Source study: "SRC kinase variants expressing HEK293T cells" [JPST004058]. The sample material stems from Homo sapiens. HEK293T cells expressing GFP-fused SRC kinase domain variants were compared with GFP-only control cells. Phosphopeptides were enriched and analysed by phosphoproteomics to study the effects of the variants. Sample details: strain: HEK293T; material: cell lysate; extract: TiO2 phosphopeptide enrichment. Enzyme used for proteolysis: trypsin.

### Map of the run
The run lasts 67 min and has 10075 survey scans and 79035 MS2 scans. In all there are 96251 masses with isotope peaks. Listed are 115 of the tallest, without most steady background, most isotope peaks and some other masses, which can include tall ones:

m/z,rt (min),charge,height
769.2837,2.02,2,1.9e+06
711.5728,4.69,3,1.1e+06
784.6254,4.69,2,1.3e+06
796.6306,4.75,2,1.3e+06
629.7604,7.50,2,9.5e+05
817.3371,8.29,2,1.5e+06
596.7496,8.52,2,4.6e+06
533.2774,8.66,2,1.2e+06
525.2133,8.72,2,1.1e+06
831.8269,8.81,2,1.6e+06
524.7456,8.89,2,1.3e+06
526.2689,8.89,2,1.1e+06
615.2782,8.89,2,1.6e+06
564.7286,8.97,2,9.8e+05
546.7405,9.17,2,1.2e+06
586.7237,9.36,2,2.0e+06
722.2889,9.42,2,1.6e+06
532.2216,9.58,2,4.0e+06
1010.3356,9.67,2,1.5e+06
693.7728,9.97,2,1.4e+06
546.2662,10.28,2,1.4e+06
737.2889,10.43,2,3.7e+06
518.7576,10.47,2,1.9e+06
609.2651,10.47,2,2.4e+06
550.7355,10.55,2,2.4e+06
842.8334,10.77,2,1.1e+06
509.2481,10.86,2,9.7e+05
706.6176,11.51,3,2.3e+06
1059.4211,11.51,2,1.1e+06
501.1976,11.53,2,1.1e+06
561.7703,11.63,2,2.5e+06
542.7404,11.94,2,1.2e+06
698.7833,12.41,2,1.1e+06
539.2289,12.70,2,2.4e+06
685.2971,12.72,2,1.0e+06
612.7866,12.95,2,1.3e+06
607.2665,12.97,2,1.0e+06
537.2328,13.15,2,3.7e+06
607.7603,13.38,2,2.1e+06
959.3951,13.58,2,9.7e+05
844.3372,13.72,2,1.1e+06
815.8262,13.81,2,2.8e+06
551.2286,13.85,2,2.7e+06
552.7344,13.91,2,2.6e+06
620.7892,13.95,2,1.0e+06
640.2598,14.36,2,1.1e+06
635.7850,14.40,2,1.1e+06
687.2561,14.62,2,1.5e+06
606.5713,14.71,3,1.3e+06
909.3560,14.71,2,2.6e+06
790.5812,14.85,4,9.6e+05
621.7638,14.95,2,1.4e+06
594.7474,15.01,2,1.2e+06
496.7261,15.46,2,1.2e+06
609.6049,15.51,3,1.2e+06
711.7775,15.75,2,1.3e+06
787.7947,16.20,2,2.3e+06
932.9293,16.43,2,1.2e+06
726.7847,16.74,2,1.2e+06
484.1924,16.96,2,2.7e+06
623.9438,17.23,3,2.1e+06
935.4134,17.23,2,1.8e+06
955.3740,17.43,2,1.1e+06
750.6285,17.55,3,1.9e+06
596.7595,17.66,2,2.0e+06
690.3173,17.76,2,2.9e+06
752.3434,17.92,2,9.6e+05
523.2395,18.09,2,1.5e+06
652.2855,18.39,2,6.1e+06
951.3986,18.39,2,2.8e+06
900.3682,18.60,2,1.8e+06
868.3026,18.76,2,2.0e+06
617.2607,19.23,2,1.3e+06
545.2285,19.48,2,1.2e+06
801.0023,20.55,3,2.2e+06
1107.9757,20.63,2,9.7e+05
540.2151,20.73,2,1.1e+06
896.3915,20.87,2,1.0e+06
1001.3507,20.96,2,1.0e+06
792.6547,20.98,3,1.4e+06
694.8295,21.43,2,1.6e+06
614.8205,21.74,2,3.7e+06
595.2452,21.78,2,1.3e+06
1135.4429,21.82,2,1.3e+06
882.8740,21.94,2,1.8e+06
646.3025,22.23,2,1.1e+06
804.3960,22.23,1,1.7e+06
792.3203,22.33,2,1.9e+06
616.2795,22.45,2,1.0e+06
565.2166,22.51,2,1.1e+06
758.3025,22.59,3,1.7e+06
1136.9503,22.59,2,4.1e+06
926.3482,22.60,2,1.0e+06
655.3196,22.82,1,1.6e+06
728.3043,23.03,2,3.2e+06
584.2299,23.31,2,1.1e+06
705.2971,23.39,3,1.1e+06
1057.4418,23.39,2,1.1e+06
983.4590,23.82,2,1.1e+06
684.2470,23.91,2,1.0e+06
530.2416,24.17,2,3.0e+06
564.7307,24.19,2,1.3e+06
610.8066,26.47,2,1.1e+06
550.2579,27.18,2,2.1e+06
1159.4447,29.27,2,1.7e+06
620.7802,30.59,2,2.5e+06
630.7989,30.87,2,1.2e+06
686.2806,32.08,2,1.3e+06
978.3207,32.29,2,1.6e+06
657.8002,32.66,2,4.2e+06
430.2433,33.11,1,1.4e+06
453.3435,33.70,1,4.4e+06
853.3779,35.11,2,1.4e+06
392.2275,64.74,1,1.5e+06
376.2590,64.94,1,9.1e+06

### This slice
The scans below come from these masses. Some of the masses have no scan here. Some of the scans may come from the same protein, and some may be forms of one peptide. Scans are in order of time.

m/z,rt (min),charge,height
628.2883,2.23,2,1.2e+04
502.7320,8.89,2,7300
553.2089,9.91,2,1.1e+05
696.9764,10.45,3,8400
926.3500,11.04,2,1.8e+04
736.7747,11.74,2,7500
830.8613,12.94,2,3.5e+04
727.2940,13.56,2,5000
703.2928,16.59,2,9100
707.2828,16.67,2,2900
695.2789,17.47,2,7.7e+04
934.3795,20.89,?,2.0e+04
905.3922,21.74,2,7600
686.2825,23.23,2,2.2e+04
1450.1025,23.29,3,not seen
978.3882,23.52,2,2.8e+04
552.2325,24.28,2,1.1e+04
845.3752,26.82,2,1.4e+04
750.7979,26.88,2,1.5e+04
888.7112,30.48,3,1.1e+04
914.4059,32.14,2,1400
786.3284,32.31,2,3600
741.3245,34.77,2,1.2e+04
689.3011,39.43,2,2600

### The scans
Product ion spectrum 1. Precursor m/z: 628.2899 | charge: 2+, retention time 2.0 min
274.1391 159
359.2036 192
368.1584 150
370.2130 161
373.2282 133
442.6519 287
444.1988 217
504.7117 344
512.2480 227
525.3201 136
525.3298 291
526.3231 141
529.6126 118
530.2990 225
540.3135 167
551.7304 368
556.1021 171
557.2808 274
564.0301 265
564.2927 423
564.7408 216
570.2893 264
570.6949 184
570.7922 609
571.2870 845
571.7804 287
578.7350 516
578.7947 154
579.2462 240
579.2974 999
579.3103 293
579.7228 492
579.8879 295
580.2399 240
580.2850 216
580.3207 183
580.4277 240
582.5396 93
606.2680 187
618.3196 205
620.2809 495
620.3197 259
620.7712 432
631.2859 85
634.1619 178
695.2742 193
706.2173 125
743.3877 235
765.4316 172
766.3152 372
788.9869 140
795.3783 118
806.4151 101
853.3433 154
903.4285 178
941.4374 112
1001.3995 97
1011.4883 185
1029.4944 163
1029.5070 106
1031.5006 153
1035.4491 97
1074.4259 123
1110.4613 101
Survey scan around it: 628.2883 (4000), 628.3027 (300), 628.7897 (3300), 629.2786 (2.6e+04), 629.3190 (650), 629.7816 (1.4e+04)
What each peak is: 618.32 y7, 695.27 b7, 766.32 b8, 853.34 b9, 1029.49 y12-H3PO4, 1011.49 b12-H3PO4, 579.30 precursor-H3PO4^2
Likeliest peptide: KGPSS[Phospho]TGASGQAK
Certainty: tentative, 50%
Other candidates: KGPS[Phospho]STGASGQAK, doubtful, 35%; KGPSST[Phospho]GASGQAK, doubtful, 10%
The fragments leave the site open.
Protein: SAFB-like transcription modulator (SLTM, Q9NWH9)

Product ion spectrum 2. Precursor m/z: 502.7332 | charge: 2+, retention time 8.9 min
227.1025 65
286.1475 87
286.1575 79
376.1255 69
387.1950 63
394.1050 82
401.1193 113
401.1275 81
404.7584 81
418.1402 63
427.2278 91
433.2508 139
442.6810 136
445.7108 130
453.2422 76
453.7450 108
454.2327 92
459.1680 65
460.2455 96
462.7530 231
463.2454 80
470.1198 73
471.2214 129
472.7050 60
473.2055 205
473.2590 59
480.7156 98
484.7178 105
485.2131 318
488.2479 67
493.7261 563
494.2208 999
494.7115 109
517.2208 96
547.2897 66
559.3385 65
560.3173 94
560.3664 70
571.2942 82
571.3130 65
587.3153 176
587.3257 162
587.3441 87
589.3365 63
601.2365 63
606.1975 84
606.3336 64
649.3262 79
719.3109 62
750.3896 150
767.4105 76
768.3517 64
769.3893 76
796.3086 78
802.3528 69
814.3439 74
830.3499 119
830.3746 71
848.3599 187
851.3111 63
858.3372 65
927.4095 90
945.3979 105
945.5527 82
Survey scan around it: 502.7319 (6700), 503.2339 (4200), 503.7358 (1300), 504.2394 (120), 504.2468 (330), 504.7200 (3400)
What each peak is: 517.22 y3, 719.31 y5, 848.36 y6, 286.15 b2, 387.20 b3, 488.25 b4, 587.32 b5, 830.35 b6, 401.12 y2-NH3, 601.24 y4-NH3, 471.22 b4-NH3, 802.35 a6, 453.75 precursor-H3PO4^2, 493.73 precursor-H2O^2, 494.22 precursor-NH3^2
Likeliest peptide: RETTVY[Phospho]R
Certainty: confident, 99%
Other candidates: none
Protein: Surfeit locus protein 2 (SURF2, Q15527)

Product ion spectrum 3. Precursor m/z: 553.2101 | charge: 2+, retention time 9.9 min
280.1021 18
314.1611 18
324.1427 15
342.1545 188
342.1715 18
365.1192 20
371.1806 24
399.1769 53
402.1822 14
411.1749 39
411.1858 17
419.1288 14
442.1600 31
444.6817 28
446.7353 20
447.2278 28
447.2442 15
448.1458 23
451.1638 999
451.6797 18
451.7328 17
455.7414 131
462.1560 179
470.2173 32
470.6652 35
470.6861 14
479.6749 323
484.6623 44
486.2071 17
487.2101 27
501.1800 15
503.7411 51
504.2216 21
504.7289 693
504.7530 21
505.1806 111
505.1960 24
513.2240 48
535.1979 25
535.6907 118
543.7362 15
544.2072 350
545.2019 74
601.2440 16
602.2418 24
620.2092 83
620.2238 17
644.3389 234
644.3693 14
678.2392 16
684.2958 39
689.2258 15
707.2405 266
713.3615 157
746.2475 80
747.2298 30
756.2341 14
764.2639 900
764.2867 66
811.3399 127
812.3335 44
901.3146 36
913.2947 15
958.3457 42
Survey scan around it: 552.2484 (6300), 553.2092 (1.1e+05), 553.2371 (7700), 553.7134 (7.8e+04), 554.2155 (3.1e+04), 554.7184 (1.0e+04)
What each peak is: 505.18 y3, 620.21 y4, 707.24 y5, 764.26 y6, 901.31 y7, 451.16 y7^2, 958.35 y8, 479.67 y8^2, 342.15 b3, 399.18 b4, 486.21 b5, 601.24 b6, 689.23 y5-H2O, 746.25 y6-H2O, 747.23 y6-NH3, 442.16 y7-H2O^2, 470.67 y8-H2O^2, 324.14 b3-H2O, 913.29 b8-H2O, 314.16 a3, 371.18 a4, 504.22 precursor-H3PO4^2, 544.21 precursor-H2O^2
Likeliest peptide: FGHGSDY[Phospho]SR
Certainty: confident, 99%
Other candidates: none
Protein: SAFB-like transcription modulator (SLTM, Q9NWH9)

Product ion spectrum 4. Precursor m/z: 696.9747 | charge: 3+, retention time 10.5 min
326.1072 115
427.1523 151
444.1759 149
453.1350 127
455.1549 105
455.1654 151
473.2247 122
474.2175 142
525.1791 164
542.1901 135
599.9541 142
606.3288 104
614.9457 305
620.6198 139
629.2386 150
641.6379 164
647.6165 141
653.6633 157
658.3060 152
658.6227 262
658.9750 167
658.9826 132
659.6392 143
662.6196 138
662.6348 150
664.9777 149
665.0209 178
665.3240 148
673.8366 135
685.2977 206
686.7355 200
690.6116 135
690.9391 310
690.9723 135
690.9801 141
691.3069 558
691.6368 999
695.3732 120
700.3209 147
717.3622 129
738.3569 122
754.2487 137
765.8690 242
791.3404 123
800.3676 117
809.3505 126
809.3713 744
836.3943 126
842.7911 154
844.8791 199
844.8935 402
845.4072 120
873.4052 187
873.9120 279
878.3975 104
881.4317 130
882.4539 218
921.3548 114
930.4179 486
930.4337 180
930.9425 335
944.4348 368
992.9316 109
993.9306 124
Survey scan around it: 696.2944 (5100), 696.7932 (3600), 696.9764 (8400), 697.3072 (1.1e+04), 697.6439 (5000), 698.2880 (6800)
What each peak is: 765.87 y13^2, 809.37 y14^2, 844.89 y15^2, 873.41 y16^2, 930.42 y17^2, 620.62 y17^3, 474.22 y4-H3PO4, 800.37 y14-H2O^2, 881.43 y17-H3PO4^2, 326.11 b3-H2O, 455.15 b5-NH3, 542.19 b6-NH3, 690.97 precursor-H2O^3, 691.31 precursor-NH3^3, 691.64 precursor-NH3^3 isotope, 873.91 y16^2 isotope
Likeliest peptide: NDNGASGQTSESIKKS[Phospho]EEK
Certainty: leaning, 65%
Other candidates: NDNGASGQTSES[Phospho]IKKSEEK, doubtful, 15%; NDNGASGQTS[Phospho]ESIKKSEEK, doubtful, 5%
The fragments leave the site open.
Protein: SAFB-like transcription modulator (SLTM, Q9NWH9)

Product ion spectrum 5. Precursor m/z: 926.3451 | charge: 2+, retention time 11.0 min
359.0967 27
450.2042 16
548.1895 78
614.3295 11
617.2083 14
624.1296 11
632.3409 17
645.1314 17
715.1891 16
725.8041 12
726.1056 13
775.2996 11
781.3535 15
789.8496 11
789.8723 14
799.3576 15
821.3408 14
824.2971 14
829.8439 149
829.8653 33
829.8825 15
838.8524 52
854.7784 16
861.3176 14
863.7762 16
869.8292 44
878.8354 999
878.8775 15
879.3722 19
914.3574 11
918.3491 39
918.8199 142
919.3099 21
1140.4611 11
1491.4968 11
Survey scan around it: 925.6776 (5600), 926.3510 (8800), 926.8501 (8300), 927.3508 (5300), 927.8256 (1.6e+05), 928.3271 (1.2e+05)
What each peak is: 548.19 b4, 715.19 b5, 450.20 b4-H3PO4, 617.21 b5-H3PO4
Likeliest peptide: HDKS[Phospho]S[Phospho]TEEEMEIEK
Certainty: tentative, 55%
Other candidates: none
Protein: Golgin subfamily B member 1 (GOLGB1, Q14789), if the peptide is right

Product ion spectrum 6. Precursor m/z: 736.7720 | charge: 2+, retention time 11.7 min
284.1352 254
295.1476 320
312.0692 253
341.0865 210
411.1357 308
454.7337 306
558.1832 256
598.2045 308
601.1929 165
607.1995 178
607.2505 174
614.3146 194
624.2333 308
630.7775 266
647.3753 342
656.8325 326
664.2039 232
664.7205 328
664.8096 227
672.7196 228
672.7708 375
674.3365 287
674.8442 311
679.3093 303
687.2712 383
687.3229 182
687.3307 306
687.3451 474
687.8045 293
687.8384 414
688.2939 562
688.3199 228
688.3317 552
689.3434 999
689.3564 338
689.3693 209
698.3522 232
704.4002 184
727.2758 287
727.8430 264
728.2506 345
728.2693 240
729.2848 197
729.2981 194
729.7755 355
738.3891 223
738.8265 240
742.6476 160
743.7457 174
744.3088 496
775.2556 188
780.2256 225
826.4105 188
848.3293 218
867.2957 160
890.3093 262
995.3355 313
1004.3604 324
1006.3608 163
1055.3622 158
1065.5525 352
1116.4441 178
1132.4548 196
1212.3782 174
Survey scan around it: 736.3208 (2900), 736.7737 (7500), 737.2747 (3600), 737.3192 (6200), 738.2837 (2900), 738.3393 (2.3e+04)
What each peak is: 607.25 y5, 744.31 y6, 1132.45 y9, 341.09 b2, 995.34 b7, 1212.38 b9, 727.28 y6-NH3, 728.25 precursor-NH3^2
Likeliest peptide: PY[Phospho]VC[Carbamidomethyl]EHEGC[Carbamidomethyl]NK
Certainty: tentative, 55%
Other candidates: none
Protein: Transcriptional activator GLI3 (GLI3, P10071) (or a close relative), if the peptide is right

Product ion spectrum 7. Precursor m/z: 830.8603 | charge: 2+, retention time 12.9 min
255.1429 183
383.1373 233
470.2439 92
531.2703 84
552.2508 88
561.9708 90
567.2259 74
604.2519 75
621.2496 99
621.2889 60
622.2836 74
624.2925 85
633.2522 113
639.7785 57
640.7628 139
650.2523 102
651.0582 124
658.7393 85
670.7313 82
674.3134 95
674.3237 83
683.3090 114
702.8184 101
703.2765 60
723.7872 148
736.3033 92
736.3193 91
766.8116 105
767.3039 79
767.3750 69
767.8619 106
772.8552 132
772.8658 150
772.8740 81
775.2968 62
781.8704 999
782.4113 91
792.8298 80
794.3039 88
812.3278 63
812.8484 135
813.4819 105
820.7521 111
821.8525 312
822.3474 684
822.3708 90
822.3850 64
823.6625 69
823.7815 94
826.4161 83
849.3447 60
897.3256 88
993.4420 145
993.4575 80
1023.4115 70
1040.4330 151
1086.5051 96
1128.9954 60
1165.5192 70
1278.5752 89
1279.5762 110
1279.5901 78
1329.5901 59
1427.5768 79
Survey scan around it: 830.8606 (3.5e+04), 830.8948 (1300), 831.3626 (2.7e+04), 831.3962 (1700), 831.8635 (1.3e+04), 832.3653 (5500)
What each peak is: 621.29 y6, 736.30 y7, 993.44 y10, 1278.58 y13, 766.81 y15^2, 383.14 b3, 567.23 b5, 812.33 b8, 1040.43 b10, 1427.58 b14, 604.25 y6-NH3, 674.31 y14-H3PO4^2, 650.25 b6-H2O, 794.30 b8-H2O, 1023.41 b10-NH3, 1086.51 b12-H3PO4, 640.76 b13-H2O^2, 1329.59 b14-H3PO4, 781.87 precursor-H3PO4^2, 821.85 precursor-H2O^2, 822.35 precursor-NH3^2, 1279.58 y13 isotope
Likeliest peptide: KSS[Phospho]PSTGSLDSGNESK
Certainty: fairly confident, 85%
Other candidates: KS[Phospho]SPSTGSLDSGNESK, doubtful, 10%
The fragments leave the site open.
Protein: Arf-GAP with coiled-coil, ANK repeat and PH domain-containing protein 2 (ACAP2, Q15057)

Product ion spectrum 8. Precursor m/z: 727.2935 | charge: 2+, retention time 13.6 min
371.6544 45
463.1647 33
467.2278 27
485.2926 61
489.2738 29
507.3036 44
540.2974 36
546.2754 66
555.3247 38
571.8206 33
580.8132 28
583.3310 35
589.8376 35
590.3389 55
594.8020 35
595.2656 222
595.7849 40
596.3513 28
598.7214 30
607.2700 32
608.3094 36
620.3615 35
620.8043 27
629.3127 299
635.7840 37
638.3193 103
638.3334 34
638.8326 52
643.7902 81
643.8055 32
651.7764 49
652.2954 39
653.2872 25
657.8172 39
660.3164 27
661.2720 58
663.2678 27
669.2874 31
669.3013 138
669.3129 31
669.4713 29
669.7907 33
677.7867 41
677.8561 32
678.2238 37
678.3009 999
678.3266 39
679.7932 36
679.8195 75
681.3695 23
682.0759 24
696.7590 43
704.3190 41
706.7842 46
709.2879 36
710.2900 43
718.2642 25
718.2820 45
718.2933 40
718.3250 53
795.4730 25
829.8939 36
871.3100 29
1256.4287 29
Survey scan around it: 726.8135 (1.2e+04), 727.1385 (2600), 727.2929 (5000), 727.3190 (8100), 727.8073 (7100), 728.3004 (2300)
What each peak is: 485.29 y4, 652.30 y5, 595.27 y9^2, 643.79 y10^2, 546.28 y9-H3PO4^2, 594.80 y10-H3PO4^2, 704.32 b6-H3PO4, 871.31 b7-H3PO4, 678.30 precursor-H3PO4^2, 718.28 precursor-H2O^2
Likeliest peptide: S[Phospho]PS[Phospho]RTLS[Phospho]PGRR
Certainty: tentative, 45%
Other candidates: S[Phospho]PSRT[Phospho]LS[Phospho]PGRR, doubtful, 25%
The fragments leave the site open.
Protein: Serine/threonine-protein kinase PRP4 homolog (PRP4K, Q13523), if the peptide is right

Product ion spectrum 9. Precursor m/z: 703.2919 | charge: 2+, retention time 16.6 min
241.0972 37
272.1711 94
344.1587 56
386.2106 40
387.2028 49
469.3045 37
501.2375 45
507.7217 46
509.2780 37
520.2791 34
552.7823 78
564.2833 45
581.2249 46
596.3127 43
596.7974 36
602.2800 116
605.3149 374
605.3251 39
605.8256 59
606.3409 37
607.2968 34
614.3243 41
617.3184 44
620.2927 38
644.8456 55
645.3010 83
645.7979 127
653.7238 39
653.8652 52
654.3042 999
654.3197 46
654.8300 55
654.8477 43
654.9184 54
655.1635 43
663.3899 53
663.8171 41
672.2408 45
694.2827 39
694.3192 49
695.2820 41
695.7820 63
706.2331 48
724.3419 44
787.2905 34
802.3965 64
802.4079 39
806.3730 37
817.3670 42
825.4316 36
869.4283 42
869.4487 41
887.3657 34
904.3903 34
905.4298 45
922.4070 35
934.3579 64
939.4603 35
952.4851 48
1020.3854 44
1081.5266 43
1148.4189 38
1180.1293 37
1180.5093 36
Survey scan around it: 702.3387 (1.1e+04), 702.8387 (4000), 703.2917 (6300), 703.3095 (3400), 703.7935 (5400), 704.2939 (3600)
What each peak is: 272.17 y2, 1020.39 y8, 1148.42 y9, 386.21 b3, 602.28 b5, 787.29 y6-NH3, 922.41 y8-H3PO4, 869.43 b8-H3PO4, 654.30 precursor-H3PO4^2, 694.28 precursor-H2O^2
Likeliest peptide: KEQSEVS[Phospho]VS[Phospho]PR
Certainty: tentative, 60%
Other candidates: KEQS[Phospho]EVSVS[Phospho]PR, doubtful, 35%
The fragments leave the site open.
Protein: Arginine/serine-rich coiled-coil protein 2 (RSRC2, Q7L4I2)

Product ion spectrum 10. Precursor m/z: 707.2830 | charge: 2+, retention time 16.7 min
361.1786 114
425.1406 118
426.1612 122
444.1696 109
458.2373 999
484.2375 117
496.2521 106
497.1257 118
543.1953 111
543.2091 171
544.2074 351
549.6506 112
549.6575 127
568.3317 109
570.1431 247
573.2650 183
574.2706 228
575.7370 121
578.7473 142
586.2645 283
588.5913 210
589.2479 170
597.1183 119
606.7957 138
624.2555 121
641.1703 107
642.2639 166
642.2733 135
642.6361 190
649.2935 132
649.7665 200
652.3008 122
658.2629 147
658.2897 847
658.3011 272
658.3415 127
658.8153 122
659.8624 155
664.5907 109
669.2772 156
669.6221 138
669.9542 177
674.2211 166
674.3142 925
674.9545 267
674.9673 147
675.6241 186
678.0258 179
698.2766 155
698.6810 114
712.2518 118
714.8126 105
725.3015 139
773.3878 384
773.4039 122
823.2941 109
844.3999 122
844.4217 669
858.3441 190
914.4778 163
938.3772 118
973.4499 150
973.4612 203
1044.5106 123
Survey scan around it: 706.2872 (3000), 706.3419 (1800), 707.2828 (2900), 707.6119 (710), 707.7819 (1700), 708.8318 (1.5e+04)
What each peak is: 361.18 y3, 458.24 y4, 573.27 y5, 674.31 y6, 773.39 y7, 844.42 y8, 973.46 y9, 570.14 b5, 641.17 b6, 586.26 y11-H3PO4^2, 543.21 b6-H3PO4, 642.27 b7-H3PO4, 823.29 b8-H2O, 858.34 b9-H3PO4, 658.29 precursor-H3PO4^2, 698.28 precursor-H2O^2, 497.13 int(S[Phospho]EEA)
Likeliest peptide: SGS[Phospho]EEAVTDPGER
Certainty: leaning, 80%
Other candidates: S[Phospho]GSEEAVTDPGER, doubtful, 20%
The fragments leave the site open.
Protein: Piezo-type mechanosensitive ion channel component 1 (PIEZO1, Q92508)

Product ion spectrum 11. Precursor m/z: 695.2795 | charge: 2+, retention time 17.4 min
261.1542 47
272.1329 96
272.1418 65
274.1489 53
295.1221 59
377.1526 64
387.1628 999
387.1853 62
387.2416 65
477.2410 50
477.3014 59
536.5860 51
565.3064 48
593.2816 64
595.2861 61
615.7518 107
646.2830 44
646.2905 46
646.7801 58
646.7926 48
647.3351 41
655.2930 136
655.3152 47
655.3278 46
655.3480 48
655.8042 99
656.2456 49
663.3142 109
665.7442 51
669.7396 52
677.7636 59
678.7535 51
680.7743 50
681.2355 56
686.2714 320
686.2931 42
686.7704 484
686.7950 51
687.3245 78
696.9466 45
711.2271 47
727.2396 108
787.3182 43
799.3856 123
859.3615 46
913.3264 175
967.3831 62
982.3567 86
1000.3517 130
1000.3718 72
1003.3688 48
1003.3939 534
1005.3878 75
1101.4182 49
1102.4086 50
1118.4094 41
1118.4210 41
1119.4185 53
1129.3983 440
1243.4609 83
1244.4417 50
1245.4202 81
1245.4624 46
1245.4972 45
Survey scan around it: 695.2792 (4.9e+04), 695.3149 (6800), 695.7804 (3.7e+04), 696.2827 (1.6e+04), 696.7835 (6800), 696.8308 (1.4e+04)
What each peak is: 261.15 y2, 663.31 y5, 1003.39 y7, 1118.42 y8, 272.13 b2, 387.16 b3, 727.24 b5, 913.33 b6, 1000.35 b7, 1129.40 b8, 1243.46 b9, 646.28 y5-NH3, 982.36 b7-H2O, 646.29 precursor-H3PO4^2, 686.27 precursor-H2O^2, 686.77 precursor-NH3^2, 646.79 precursor-H3PO4^2 isotope, 1119.42 y8 isotope
Likeliest peptide: RDDPY[Phospho]WSENK
Certainty: confident, 99%
Other candidates: none
Protein: SAFB-like transcription modulator (SLTM, Q9NWH9)

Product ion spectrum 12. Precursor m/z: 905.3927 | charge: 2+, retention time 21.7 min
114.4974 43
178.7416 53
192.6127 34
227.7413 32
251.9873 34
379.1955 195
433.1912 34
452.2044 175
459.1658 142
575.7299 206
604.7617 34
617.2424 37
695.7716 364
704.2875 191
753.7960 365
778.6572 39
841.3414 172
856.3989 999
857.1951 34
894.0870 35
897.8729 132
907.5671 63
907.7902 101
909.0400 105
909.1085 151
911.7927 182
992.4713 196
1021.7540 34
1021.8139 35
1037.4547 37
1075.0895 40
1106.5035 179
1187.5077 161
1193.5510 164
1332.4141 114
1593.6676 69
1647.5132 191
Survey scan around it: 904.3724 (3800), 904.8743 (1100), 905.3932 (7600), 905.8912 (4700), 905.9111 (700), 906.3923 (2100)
What each peak is: 992.47 y9, 1106.50 y11, 1193.55 y12, 841.34 y16^2, 459.17 b3, 617.24 b5, 856.40 precursor-H3PO4^2
Likeliest peptide: KY[Phospho]SASSGGLC[Carbamidomethyl]EEATAAK
Certainty: tentative, 55%
Other candidates: KYSAS[Phospho]SGGLC[Carbamidomethyl]EEATAAK, doubtful, 20%; KYS[Phospho]ASSGGLC[Carbamidomethyl]EEATAAK, doubtful, 15%
The fragments leave the site open.
Protein: Mediator of RNA polymerase II transcription subunit 13 (MED13, Q9UHV7)

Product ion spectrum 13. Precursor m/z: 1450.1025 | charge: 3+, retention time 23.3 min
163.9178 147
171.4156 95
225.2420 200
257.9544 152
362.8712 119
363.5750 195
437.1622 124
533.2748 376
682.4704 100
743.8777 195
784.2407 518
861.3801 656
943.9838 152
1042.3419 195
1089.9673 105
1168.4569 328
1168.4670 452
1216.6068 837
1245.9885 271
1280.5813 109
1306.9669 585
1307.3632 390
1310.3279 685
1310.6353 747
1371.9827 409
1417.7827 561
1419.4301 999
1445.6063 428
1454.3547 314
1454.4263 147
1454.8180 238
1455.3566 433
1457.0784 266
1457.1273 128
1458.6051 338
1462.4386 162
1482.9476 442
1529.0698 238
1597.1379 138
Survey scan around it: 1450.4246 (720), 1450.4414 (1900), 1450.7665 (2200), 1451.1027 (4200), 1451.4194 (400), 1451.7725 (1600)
What each peak is: none
Likeliest peptide: unidentified

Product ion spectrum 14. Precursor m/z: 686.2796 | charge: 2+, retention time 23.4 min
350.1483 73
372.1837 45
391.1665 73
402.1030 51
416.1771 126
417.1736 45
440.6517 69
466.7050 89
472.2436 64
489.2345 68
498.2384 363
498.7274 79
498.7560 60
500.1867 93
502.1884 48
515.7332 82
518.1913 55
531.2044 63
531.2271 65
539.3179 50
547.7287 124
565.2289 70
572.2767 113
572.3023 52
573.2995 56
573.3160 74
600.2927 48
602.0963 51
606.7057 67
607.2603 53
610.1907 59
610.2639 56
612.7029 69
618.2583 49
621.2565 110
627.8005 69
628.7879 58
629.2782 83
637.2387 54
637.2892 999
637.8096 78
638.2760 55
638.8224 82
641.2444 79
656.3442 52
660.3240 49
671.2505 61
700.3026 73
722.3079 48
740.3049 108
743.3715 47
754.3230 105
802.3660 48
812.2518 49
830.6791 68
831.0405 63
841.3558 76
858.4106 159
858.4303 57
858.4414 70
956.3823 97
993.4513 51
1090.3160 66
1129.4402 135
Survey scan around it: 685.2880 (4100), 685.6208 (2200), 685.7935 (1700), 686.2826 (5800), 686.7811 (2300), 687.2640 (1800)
What each peak is: 641.24 y7, 754.32 y8, 841.36 y9, 956.38 y10, 416.18 b3, 531.20 b4, 802.37 b7, 656.34 y8-H3PO4, 743.37 y9-H3PO4, 858.41 y10-H3PO4, 498.24 y11-H3PO4^2, 637.29 precursor-H3PO4^2
Likeliest peptide: MFHDSLAGGS[Phospho]GGR
Certainty: confident, 98%
Other candidates: none
Protein: Integrator complex subunit 5 (INTS5, Q6P9B9)

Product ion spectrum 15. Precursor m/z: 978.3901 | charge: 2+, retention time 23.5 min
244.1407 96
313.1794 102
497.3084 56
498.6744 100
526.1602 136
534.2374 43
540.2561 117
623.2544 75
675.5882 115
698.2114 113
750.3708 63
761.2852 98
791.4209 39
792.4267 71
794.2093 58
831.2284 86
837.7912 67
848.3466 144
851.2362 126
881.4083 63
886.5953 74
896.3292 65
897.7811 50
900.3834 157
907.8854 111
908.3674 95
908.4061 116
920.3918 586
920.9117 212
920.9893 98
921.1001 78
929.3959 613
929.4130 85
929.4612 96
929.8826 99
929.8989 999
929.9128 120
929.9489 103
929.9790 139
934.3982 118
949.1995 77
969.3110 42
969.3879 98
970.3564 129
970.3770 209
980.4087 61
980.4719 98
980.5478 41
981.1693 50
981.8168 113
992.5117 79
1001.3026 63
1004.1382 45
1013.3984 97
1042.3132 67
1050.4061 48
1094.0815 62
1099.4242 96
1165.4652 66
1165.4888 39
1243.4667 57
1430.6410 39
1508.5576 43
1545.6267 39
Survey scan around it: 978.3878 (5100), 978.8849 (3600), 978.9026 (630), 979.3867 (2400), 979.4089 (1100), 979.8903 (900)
What each peak is: 791.42 y7, 1545.63 y14, 244.14 b2, 526.16 b4, 794.21 b6, 851.24 b7, 498.67 b9-H3PO4^2, 896.33 b16-H2O^2, 929.40 precursor-H3PO4^2, 969.39 precursor-H2O^2
Likeliest peptide: RSS[Phospho]DTS[Phospho]GNEASEIESVK
Certainty: doubtful, 35%
Other candidates: RSS[Phospho]DT[Phospho]SGNEASEIESVK, doubtful, 25%; RS[Phospho]SDTS[Phospho]GNEASEIESVK, doubtful, 10%; RS[Phospho]SDT[Phospho]SGNEASEIESVK, doubtful, 10%
The fragments leave the site open.
Protein: Centromere protein U (CENPU, Q71F23), if the peptide is right

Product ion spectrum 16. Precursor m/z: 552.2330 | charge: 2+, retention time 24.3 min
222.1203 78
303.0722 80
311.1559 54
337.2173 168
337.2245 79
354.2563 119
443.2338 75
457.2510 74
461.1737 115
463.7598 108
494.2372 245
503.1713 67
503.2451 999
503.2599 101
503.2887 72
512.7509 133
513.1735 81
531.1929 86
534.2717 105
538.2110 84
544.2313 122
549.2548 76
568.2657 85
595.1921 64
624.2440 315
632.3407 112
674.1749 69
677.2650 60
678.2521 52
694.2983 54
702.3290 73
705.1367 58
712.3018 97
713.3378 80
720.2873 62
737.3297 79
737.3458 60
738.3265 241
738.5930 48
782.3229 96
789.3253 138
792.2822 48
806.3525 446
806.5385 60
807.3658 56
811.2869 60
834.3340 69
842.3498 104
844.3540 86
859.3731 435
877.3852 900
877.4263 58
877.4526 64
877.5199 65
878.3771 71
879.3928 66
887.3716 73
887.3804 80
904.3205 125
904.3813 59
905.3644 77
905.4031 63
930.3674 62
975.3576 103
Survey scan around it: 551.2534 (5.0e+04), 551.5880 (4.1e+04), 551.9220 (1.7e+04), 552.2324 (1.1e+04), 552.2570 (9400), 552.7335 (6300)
What each peak is: 624.24 y4, 737.33 y5, 904.32 y6, 975.36 y7, 720.29 y5-NH3, 806.35 y6-H3PO4, 877.39 y7-H3PO4, 712.30 b6-H3PO4, 792.28 b6-H2O, 859.37 b7-H3PO4, 503.25 precursor-H3PO4^2
Likeliest peptide: KAS[Phospho]ISY[Phospho]FK
Certainty: fairly confident, 90%
Other candidates: KAS[Phospho]IS[Phospho]YFK, doubtful, 5%
The fragments leave the site open.
Protein: SWI/SNF-related matrix-associated actin-dependent regulator of chromatin subfamily A containing DEAD/H box 1 (SMARCAD1, Q9H4L7)

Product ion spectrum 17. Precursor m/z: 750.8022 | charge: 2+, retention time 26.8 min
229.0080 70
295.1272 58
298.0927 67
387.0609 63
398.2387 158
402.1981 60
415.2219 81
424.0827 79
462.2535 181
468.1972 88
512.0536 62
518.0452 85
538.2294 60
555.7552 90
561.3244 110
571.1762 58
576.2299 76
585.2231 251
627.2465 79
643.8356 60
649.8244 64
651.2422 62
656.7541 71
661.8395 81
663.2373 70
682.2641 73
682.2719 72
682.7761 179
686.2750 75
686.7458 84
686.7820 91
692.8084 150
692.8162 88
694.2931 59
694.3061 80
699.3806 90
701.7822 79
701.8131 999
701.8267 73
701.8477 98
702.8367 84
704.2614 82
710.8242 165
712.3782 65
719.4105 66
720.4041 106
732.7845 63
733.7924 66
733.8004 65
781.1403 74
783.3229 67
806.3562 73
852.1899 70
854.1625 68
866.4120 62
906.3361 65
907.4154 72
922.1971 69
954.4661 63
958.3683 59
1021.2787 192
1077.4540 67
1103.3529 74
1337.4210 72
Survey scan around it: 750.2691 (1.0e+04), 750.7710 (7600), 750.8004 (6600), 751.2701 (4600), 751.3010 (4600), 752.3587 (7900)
What each peak is: 398.24 y4, 866.41 y8, 682.27 y12^2, 298.09 b2, 468.20 b4, 1103.35 b9, 701.81 precursor-H3PO4^2
Likeliest peptide: HC[Carbamidomethyl]GLS[Phospho]LS[Phospho]STPPGK
Certainty: doubtful, 25%
Other candidates: HC[Carbamidomethyl]GLS[Phospho]LSST[Phospho]PPGK, doubtful, 20%; HC[Carbamidomethyl]GLS[Phospho]LSS[Phospho]TPPGK, doubtful, 15%; HC[Carbamidomethyl]GLSLS[Phospho]ST[Phospho]PPGK, doubtful, 10%
The fragments leave the site open.
Protein: Centromere protein U (CENPU, Q71F23), if the peptide is right

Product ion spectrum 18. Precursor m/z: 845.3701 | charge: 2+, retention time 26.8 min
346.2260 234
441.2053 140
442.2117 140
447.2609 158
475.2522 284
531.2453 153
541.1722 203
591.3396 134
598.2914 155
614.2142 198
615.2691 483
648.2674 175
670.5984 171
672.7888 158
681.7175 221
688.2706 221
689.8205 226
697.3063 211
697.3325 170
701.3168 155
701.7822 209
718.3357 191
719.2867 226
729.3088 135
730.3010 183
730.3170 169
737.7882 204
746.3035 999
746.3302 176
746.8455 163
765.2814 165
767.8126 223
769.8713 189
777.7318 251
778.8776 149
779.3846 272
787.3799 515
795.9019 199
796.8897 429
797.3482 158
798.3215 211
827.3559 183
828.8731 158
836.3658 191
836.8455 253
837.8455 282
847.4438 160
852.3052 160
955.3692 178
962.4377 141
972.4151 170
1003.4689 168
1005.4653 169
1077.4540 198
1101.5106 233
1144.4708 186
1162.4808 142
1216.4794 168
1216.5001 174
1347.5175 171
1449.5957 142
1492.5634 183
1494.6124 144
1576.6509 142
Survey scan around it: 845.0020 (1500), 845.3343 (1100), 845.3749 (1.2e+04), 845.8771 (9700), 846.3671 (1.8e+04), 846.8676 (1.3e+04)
What each peak is: 615.27 y5, 729.31 y6, 972.42 y8, 746.30 y12^2, 475.25 b4, 718.34 b6, 1162.48 b10, 955.37 y8-NH3, 1003.47 y9-H3PO4, 697.31 y12-H3PO4^2, 737.79 y12-NH3^2, 746.85 y13-H3PO4^2, 701.32 b6-NH3, 1144.47 b10-H2O, 836.37 precursor-H2O^2, 836.85 precursor-NH3^2
Likeliest peptide: VVFENEQDNSS[Phospho]LTK
Certainty: tentative, 40%
Other candidates: VVFENEQDNSSLT[Phospho]K, doubtful, 30%; VVFENEQDNS[Phospho]SLTK, doubtful, 25%
The fragments leave the site open.
Protein: Bridge-like lipid transfer protein family member 1 (BLTP1, Q2LD37)

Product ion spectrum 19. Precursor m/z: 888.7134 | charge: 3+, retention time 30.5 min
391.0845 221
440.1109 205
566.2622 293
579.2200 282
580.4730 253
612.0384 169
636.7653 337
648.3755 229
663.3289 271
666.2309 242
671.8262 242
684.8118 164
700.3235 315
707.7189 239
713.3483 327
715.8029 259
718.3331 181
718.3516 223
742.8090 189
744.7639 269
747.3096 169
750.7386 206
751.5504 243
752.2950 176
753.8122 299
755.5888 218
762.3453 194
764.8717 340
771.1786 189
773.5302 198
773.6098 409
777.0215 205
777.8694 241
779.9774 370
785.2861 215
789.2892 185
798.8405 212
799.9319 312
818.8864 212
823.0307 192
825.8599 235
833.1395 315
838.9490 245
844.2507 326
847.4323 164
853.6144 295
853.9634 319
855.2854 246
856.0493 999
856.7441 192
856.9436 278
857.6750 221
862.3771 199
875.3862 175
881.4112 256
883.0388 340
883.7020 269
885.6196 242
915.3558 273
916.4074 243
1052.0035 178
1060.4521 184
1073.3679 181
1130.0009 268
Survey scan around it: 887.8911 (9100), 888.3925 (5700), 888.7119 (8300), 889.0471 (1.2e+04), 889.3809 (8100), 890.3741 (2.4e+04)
What each peak is: 915.36 y7, 825.86 y13^2, 718.35 b6, 762.35 b12^2, 875.39 b14^2, 916.41 b8-H3PO4, 713.35 b12-H3PO4^2, 753.81 b12-NH3^2, 856.05 precursor-H3PO4^3, 883.04 precursor-NH3^3
Likeliest peptide: [Gln->pyro-Glu]-QQDLHLES[Phospho]PQRQPEY[Phospho]SPESPR
Certainty: doubtful, 25%
Other candidates: [Gln->pyro-Glu]-QQDLHLES[Phospho]PQRQPEYS[Phospho]PESPR, doubtful, 20%; [Gln->pyro-Glu]-QQDLHLES[Phospho]PQRQPEYSPES[Phospho]PR, doubtful, 15%
The fragments leave the site open.
Protein: Coiled-coil domain-containing protein 86 (CCDC86, Q9H6F5), if the peptide is right

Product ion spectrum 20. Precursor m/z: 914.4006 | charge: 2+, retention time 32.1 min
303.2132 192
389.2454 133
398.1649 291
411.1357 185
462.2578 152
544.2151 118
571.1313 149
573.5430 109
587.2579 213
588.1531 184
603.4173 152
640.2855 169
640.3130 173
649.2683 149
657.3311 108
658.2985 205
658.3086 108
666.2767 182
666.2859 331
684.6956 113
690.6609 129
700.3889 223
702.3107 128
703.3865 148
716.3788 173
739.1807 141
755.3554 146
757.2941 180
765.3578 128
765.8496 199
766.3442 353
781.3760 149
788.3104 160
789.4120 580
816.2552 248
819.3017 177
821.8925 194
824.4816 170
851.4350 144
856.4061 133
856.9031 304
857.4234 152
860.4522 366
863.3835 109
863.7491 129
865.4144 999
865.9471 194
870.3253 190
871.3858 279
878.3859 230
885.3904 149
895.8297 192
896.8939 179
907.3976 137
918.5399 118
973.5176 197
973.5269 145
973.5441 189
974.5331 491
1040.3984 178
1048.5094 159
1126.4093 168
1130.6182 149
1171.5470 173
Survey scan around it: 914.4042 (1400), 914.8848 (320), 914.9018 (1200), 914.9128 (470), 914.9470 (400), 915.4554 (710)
What each peak is: 789.41 y7, 860.45 y8, 973.53 y9, 571.13 b4, 1126.41 b10, 739.18 b6-NH3, 757.29 b7-H3PO4, 865.41 precursor-H3PO4^2
Likeliest peptide: C[Carbamidomethyl]S[Phospho]QDQGVLASELAQNK
Certainty: fairly confident, 90%
Other candidates: none
Protein: Coiled-coil domain-containing protein 86 (CCDC86, Q9H6F5)

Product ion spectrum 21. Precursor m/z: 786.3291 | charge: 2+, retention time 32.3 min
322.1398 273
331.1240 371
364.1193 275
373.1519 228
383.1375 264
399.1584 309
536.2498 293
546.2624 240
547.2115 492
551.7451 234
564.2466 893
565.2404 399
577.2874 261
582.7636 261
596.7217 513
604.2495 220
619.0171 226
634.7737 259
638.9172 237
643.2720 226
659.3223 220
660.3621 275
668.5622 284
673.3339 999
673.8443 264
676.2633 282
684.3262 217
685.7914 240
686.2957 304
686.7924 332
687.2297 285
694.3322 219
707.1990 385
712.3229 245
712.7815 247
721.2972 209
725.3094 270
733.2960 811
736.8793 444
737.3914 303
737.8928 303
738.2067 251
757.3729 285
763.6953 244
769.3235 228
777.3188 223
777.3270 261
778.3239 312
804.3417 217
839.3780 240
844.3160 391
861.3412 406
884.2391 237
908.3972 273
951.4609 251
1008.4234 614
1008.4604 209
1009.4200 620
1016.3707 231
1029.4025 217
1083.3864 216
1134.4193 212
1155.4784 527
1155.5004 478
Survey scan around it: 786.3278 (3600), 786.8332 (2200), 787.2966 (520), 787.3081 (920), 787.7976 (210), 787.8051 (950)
What each peak is: 733.30 y5, 861.34 y6, 1008.42 y7, 1155.48 y8, 685.79 y10^2, 564.25 b5, 839.38 b7, 844.32 y6-NH3, 399.16 b4-H2O, 547.21 b5-NH3, 908.40 b8-H2O, 536.25 a5, 777.33 precursor-H2O^2, 686.30 y10^2 isotope, 686.79 y10^2 2nd isotope, 1009.42 y7 isotope
Likeliest peptide: NSSQFFQSY[Phospho]VER
Certainty: fairly confident, 90%
Other candidates: none
Protein: Cytoskeleton-associated protein 5 (CKAP5, Q14008)

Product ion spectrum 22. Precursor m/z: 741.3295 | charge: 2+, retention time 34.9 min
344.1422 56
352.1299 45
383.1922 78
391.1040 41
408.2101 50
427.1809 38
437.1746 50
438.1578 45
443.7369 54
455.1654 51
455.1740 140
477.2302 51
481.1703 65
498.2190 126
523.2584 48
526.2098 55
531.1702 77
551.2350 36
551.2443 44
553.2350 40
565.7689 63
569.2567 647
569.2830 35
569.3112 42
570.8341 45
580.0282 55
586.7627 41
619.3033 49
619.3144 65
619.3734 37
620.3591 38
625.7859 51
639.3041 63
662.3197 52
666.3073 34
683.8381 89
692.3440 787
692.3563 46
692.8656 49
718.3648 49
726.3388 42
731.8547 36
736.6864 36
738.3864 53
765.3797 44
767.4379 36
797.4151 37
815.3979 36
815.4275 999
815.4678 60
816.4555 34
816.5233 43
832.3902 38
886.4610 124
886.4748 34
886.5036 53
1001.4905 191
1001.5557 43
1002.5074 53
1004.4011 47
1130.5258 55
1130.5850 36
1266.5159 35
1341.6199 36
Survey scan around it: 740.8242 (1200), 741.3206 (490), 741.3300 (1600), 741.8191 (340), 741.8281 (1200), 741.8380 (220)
What each peak is: 619.30 y5, 718.36 y6, 815.43 y7, 408.21 y7^2, 886.46 y8, 443.74 y8^2, 1001.49 y9, 1130.53 y10, 565.77 y10^2, 352.13 b3, 481.17 b4, 797.42 y7-H2O, 383.19 b4-H3PO4, 498.22 b5-H3PO4, 569.26 b6-H3PO4, 666.31 b7-H3PO4, 765.38 b8-H3PO4, 692.34 precursor-H3PO4^2, 344.14 int(DDL), 427.18 int(PVDD)
Likeliest peptide: AS[Phospho]LEDAPVDDLTR
Certainty: confident, 99%
Other candidates: none
Protein: Zinc finger CCCH-type antiviral protein 1 (ZC3HAV1, Q7Z2W4)

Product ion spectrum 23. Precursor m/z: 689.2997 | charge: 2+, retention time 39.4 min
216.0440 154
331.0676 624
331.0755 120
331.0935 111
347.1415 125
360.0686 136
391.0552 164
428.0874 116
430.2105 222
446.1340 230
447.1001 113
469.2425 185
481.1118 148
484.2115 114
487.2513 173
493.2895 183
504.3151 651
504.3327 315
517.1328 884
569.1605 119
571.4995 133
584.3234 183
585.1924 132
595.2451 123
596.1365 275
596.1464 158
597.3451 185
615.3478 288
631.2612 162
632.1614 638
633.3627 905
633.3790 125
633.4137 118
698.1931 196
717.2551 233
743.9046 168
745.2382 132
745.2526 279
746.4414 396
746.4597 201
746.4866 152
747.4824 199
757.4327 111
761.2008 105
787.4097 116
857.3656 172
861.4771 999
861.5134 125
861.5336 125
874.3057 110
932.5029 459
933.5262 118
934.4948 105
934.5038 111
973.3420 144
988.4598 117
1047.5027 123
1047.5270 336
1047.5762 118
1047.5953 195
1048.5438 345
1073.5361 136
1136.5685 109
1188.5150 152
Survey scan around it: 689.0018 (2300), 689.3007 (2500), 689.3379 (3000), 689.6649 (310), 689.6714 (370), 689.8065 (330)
What each peak is: 504.32 y4, 633.36 y5, 746.44 y6, 861.48 y7, 932.50 y8, 1047.53 y9, 331.07 b2, 517.13 b4, 632.16 b5, 745.24 b6, 615.35 y5-H2O, 428.09 b3-H2O, 216.04 a1, 487.25 int(IEPF)
Likeliest peptide: Y[Phospho]SDADIEPFLK
Certainty: fairly confident, 90%
Other candidates: none
Protein: Cytoskeleton-associated protein 5 (CKAP5, Q14008)

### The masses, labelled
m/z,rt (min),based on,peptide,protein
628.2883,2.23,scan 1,KGPSS[Phospho]TGASGQAK (site uncertain),SLTM
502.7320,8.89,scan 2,RETTVY[Phospho]R,SURF2
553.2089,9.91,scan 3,FGHGSDY[Phospho]SR,SLTM
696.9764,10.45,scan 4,NDNGASGQTSESIKKS[Phospho]EEK (site uncertain),SLTM
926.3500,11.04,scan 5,HDKS[Phospho]S[Phospho]TEEEMEIEK (uncertain),"GOLGB1, if the peptide is right"
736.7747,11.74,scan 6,PY[Phospho]VC[Carbamidomethyl]EHEGC[Carbamidomethyl]NK (uncertain),"GLI3 (or a close relative), if the peptide is right"
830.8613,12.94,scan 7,KSS[Phospho]PSTGSLDSGNESK (site uncertain),ACAP2
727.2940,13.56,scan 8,S[Phospho]PS[Phospho]RTLS[Phospho]PGRR (only a guess),"PRP4K, if the peptide is right"
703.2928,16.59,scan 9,KEQSEVS[Phospho]VS[Phospho]PR (site uncertain),RSRC2
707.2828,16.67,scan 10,SGS[Phospho]EEAVTDPGER (site uncertain),PIEZO1
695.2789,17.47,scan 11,RDDPY[Phospho]WSENK,SLTM
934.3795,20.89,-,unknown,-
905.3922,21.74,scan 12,KY[Phospho]SASSGGLC[Carbamidomethyl]EEATAAK (site uncertain),MED13
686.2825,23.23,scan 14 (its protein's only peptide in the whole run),MFHDSLAGGS[Phospho]GGR,INTS5 (rests on one peptide)
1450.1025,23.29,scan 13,unknown,-
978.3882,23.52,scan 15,RSS[Phospho]DTS[Phospho]GNEASEIESVK (only a guess),"CENPU, if the peptide is right"
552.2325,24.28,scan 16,KAS[Phospho]ISY[Phospho]FK (site uncertain),SMARCAD1
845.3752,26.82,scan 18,VVFENEQDNSS[Phospho]LTK (site uncertain),BLTP1
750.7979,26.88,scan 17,HC[Carbamidomethyl]GLS[Phospho]LS[Phospho]STPPGK (only a guess),"CENPU, if the peptide is right"
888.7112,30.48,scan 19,[Gln->pyro-Glu]-QQDLHLES[Phospho]PQRQPEY[Phospho]SPESPR (only a guess),"CCDC86, if the peptide is right"
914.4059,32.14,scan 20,C[Carbamidomethyl]S[Phospho]QDQGVLASELAQNK,CCDC86
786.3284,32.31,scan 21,NSSQFFQSY[Phospho]VER,CKAP5
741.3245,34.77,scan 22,AS[Phospho]LEDAPVDDLTR,ZC3HAV1
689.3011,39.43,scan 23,Y[Phospho]SDADIEPFLK,CKAP5

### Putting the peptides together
- Scans 1, 3, 4 and 11: 4 peptides of SAFB-like transcription modulator (SLTM, Q9NWH9). These scans cover residues 340-352, 528-546, 736-745 and 755-763 of its 1034 residues.
- Scans 21 and 23: 2 peptides of Cytoskeleton-associated protein 5 (CKAP5, Q14008). These scans cover residues 1860-1882 of its 2032 residues.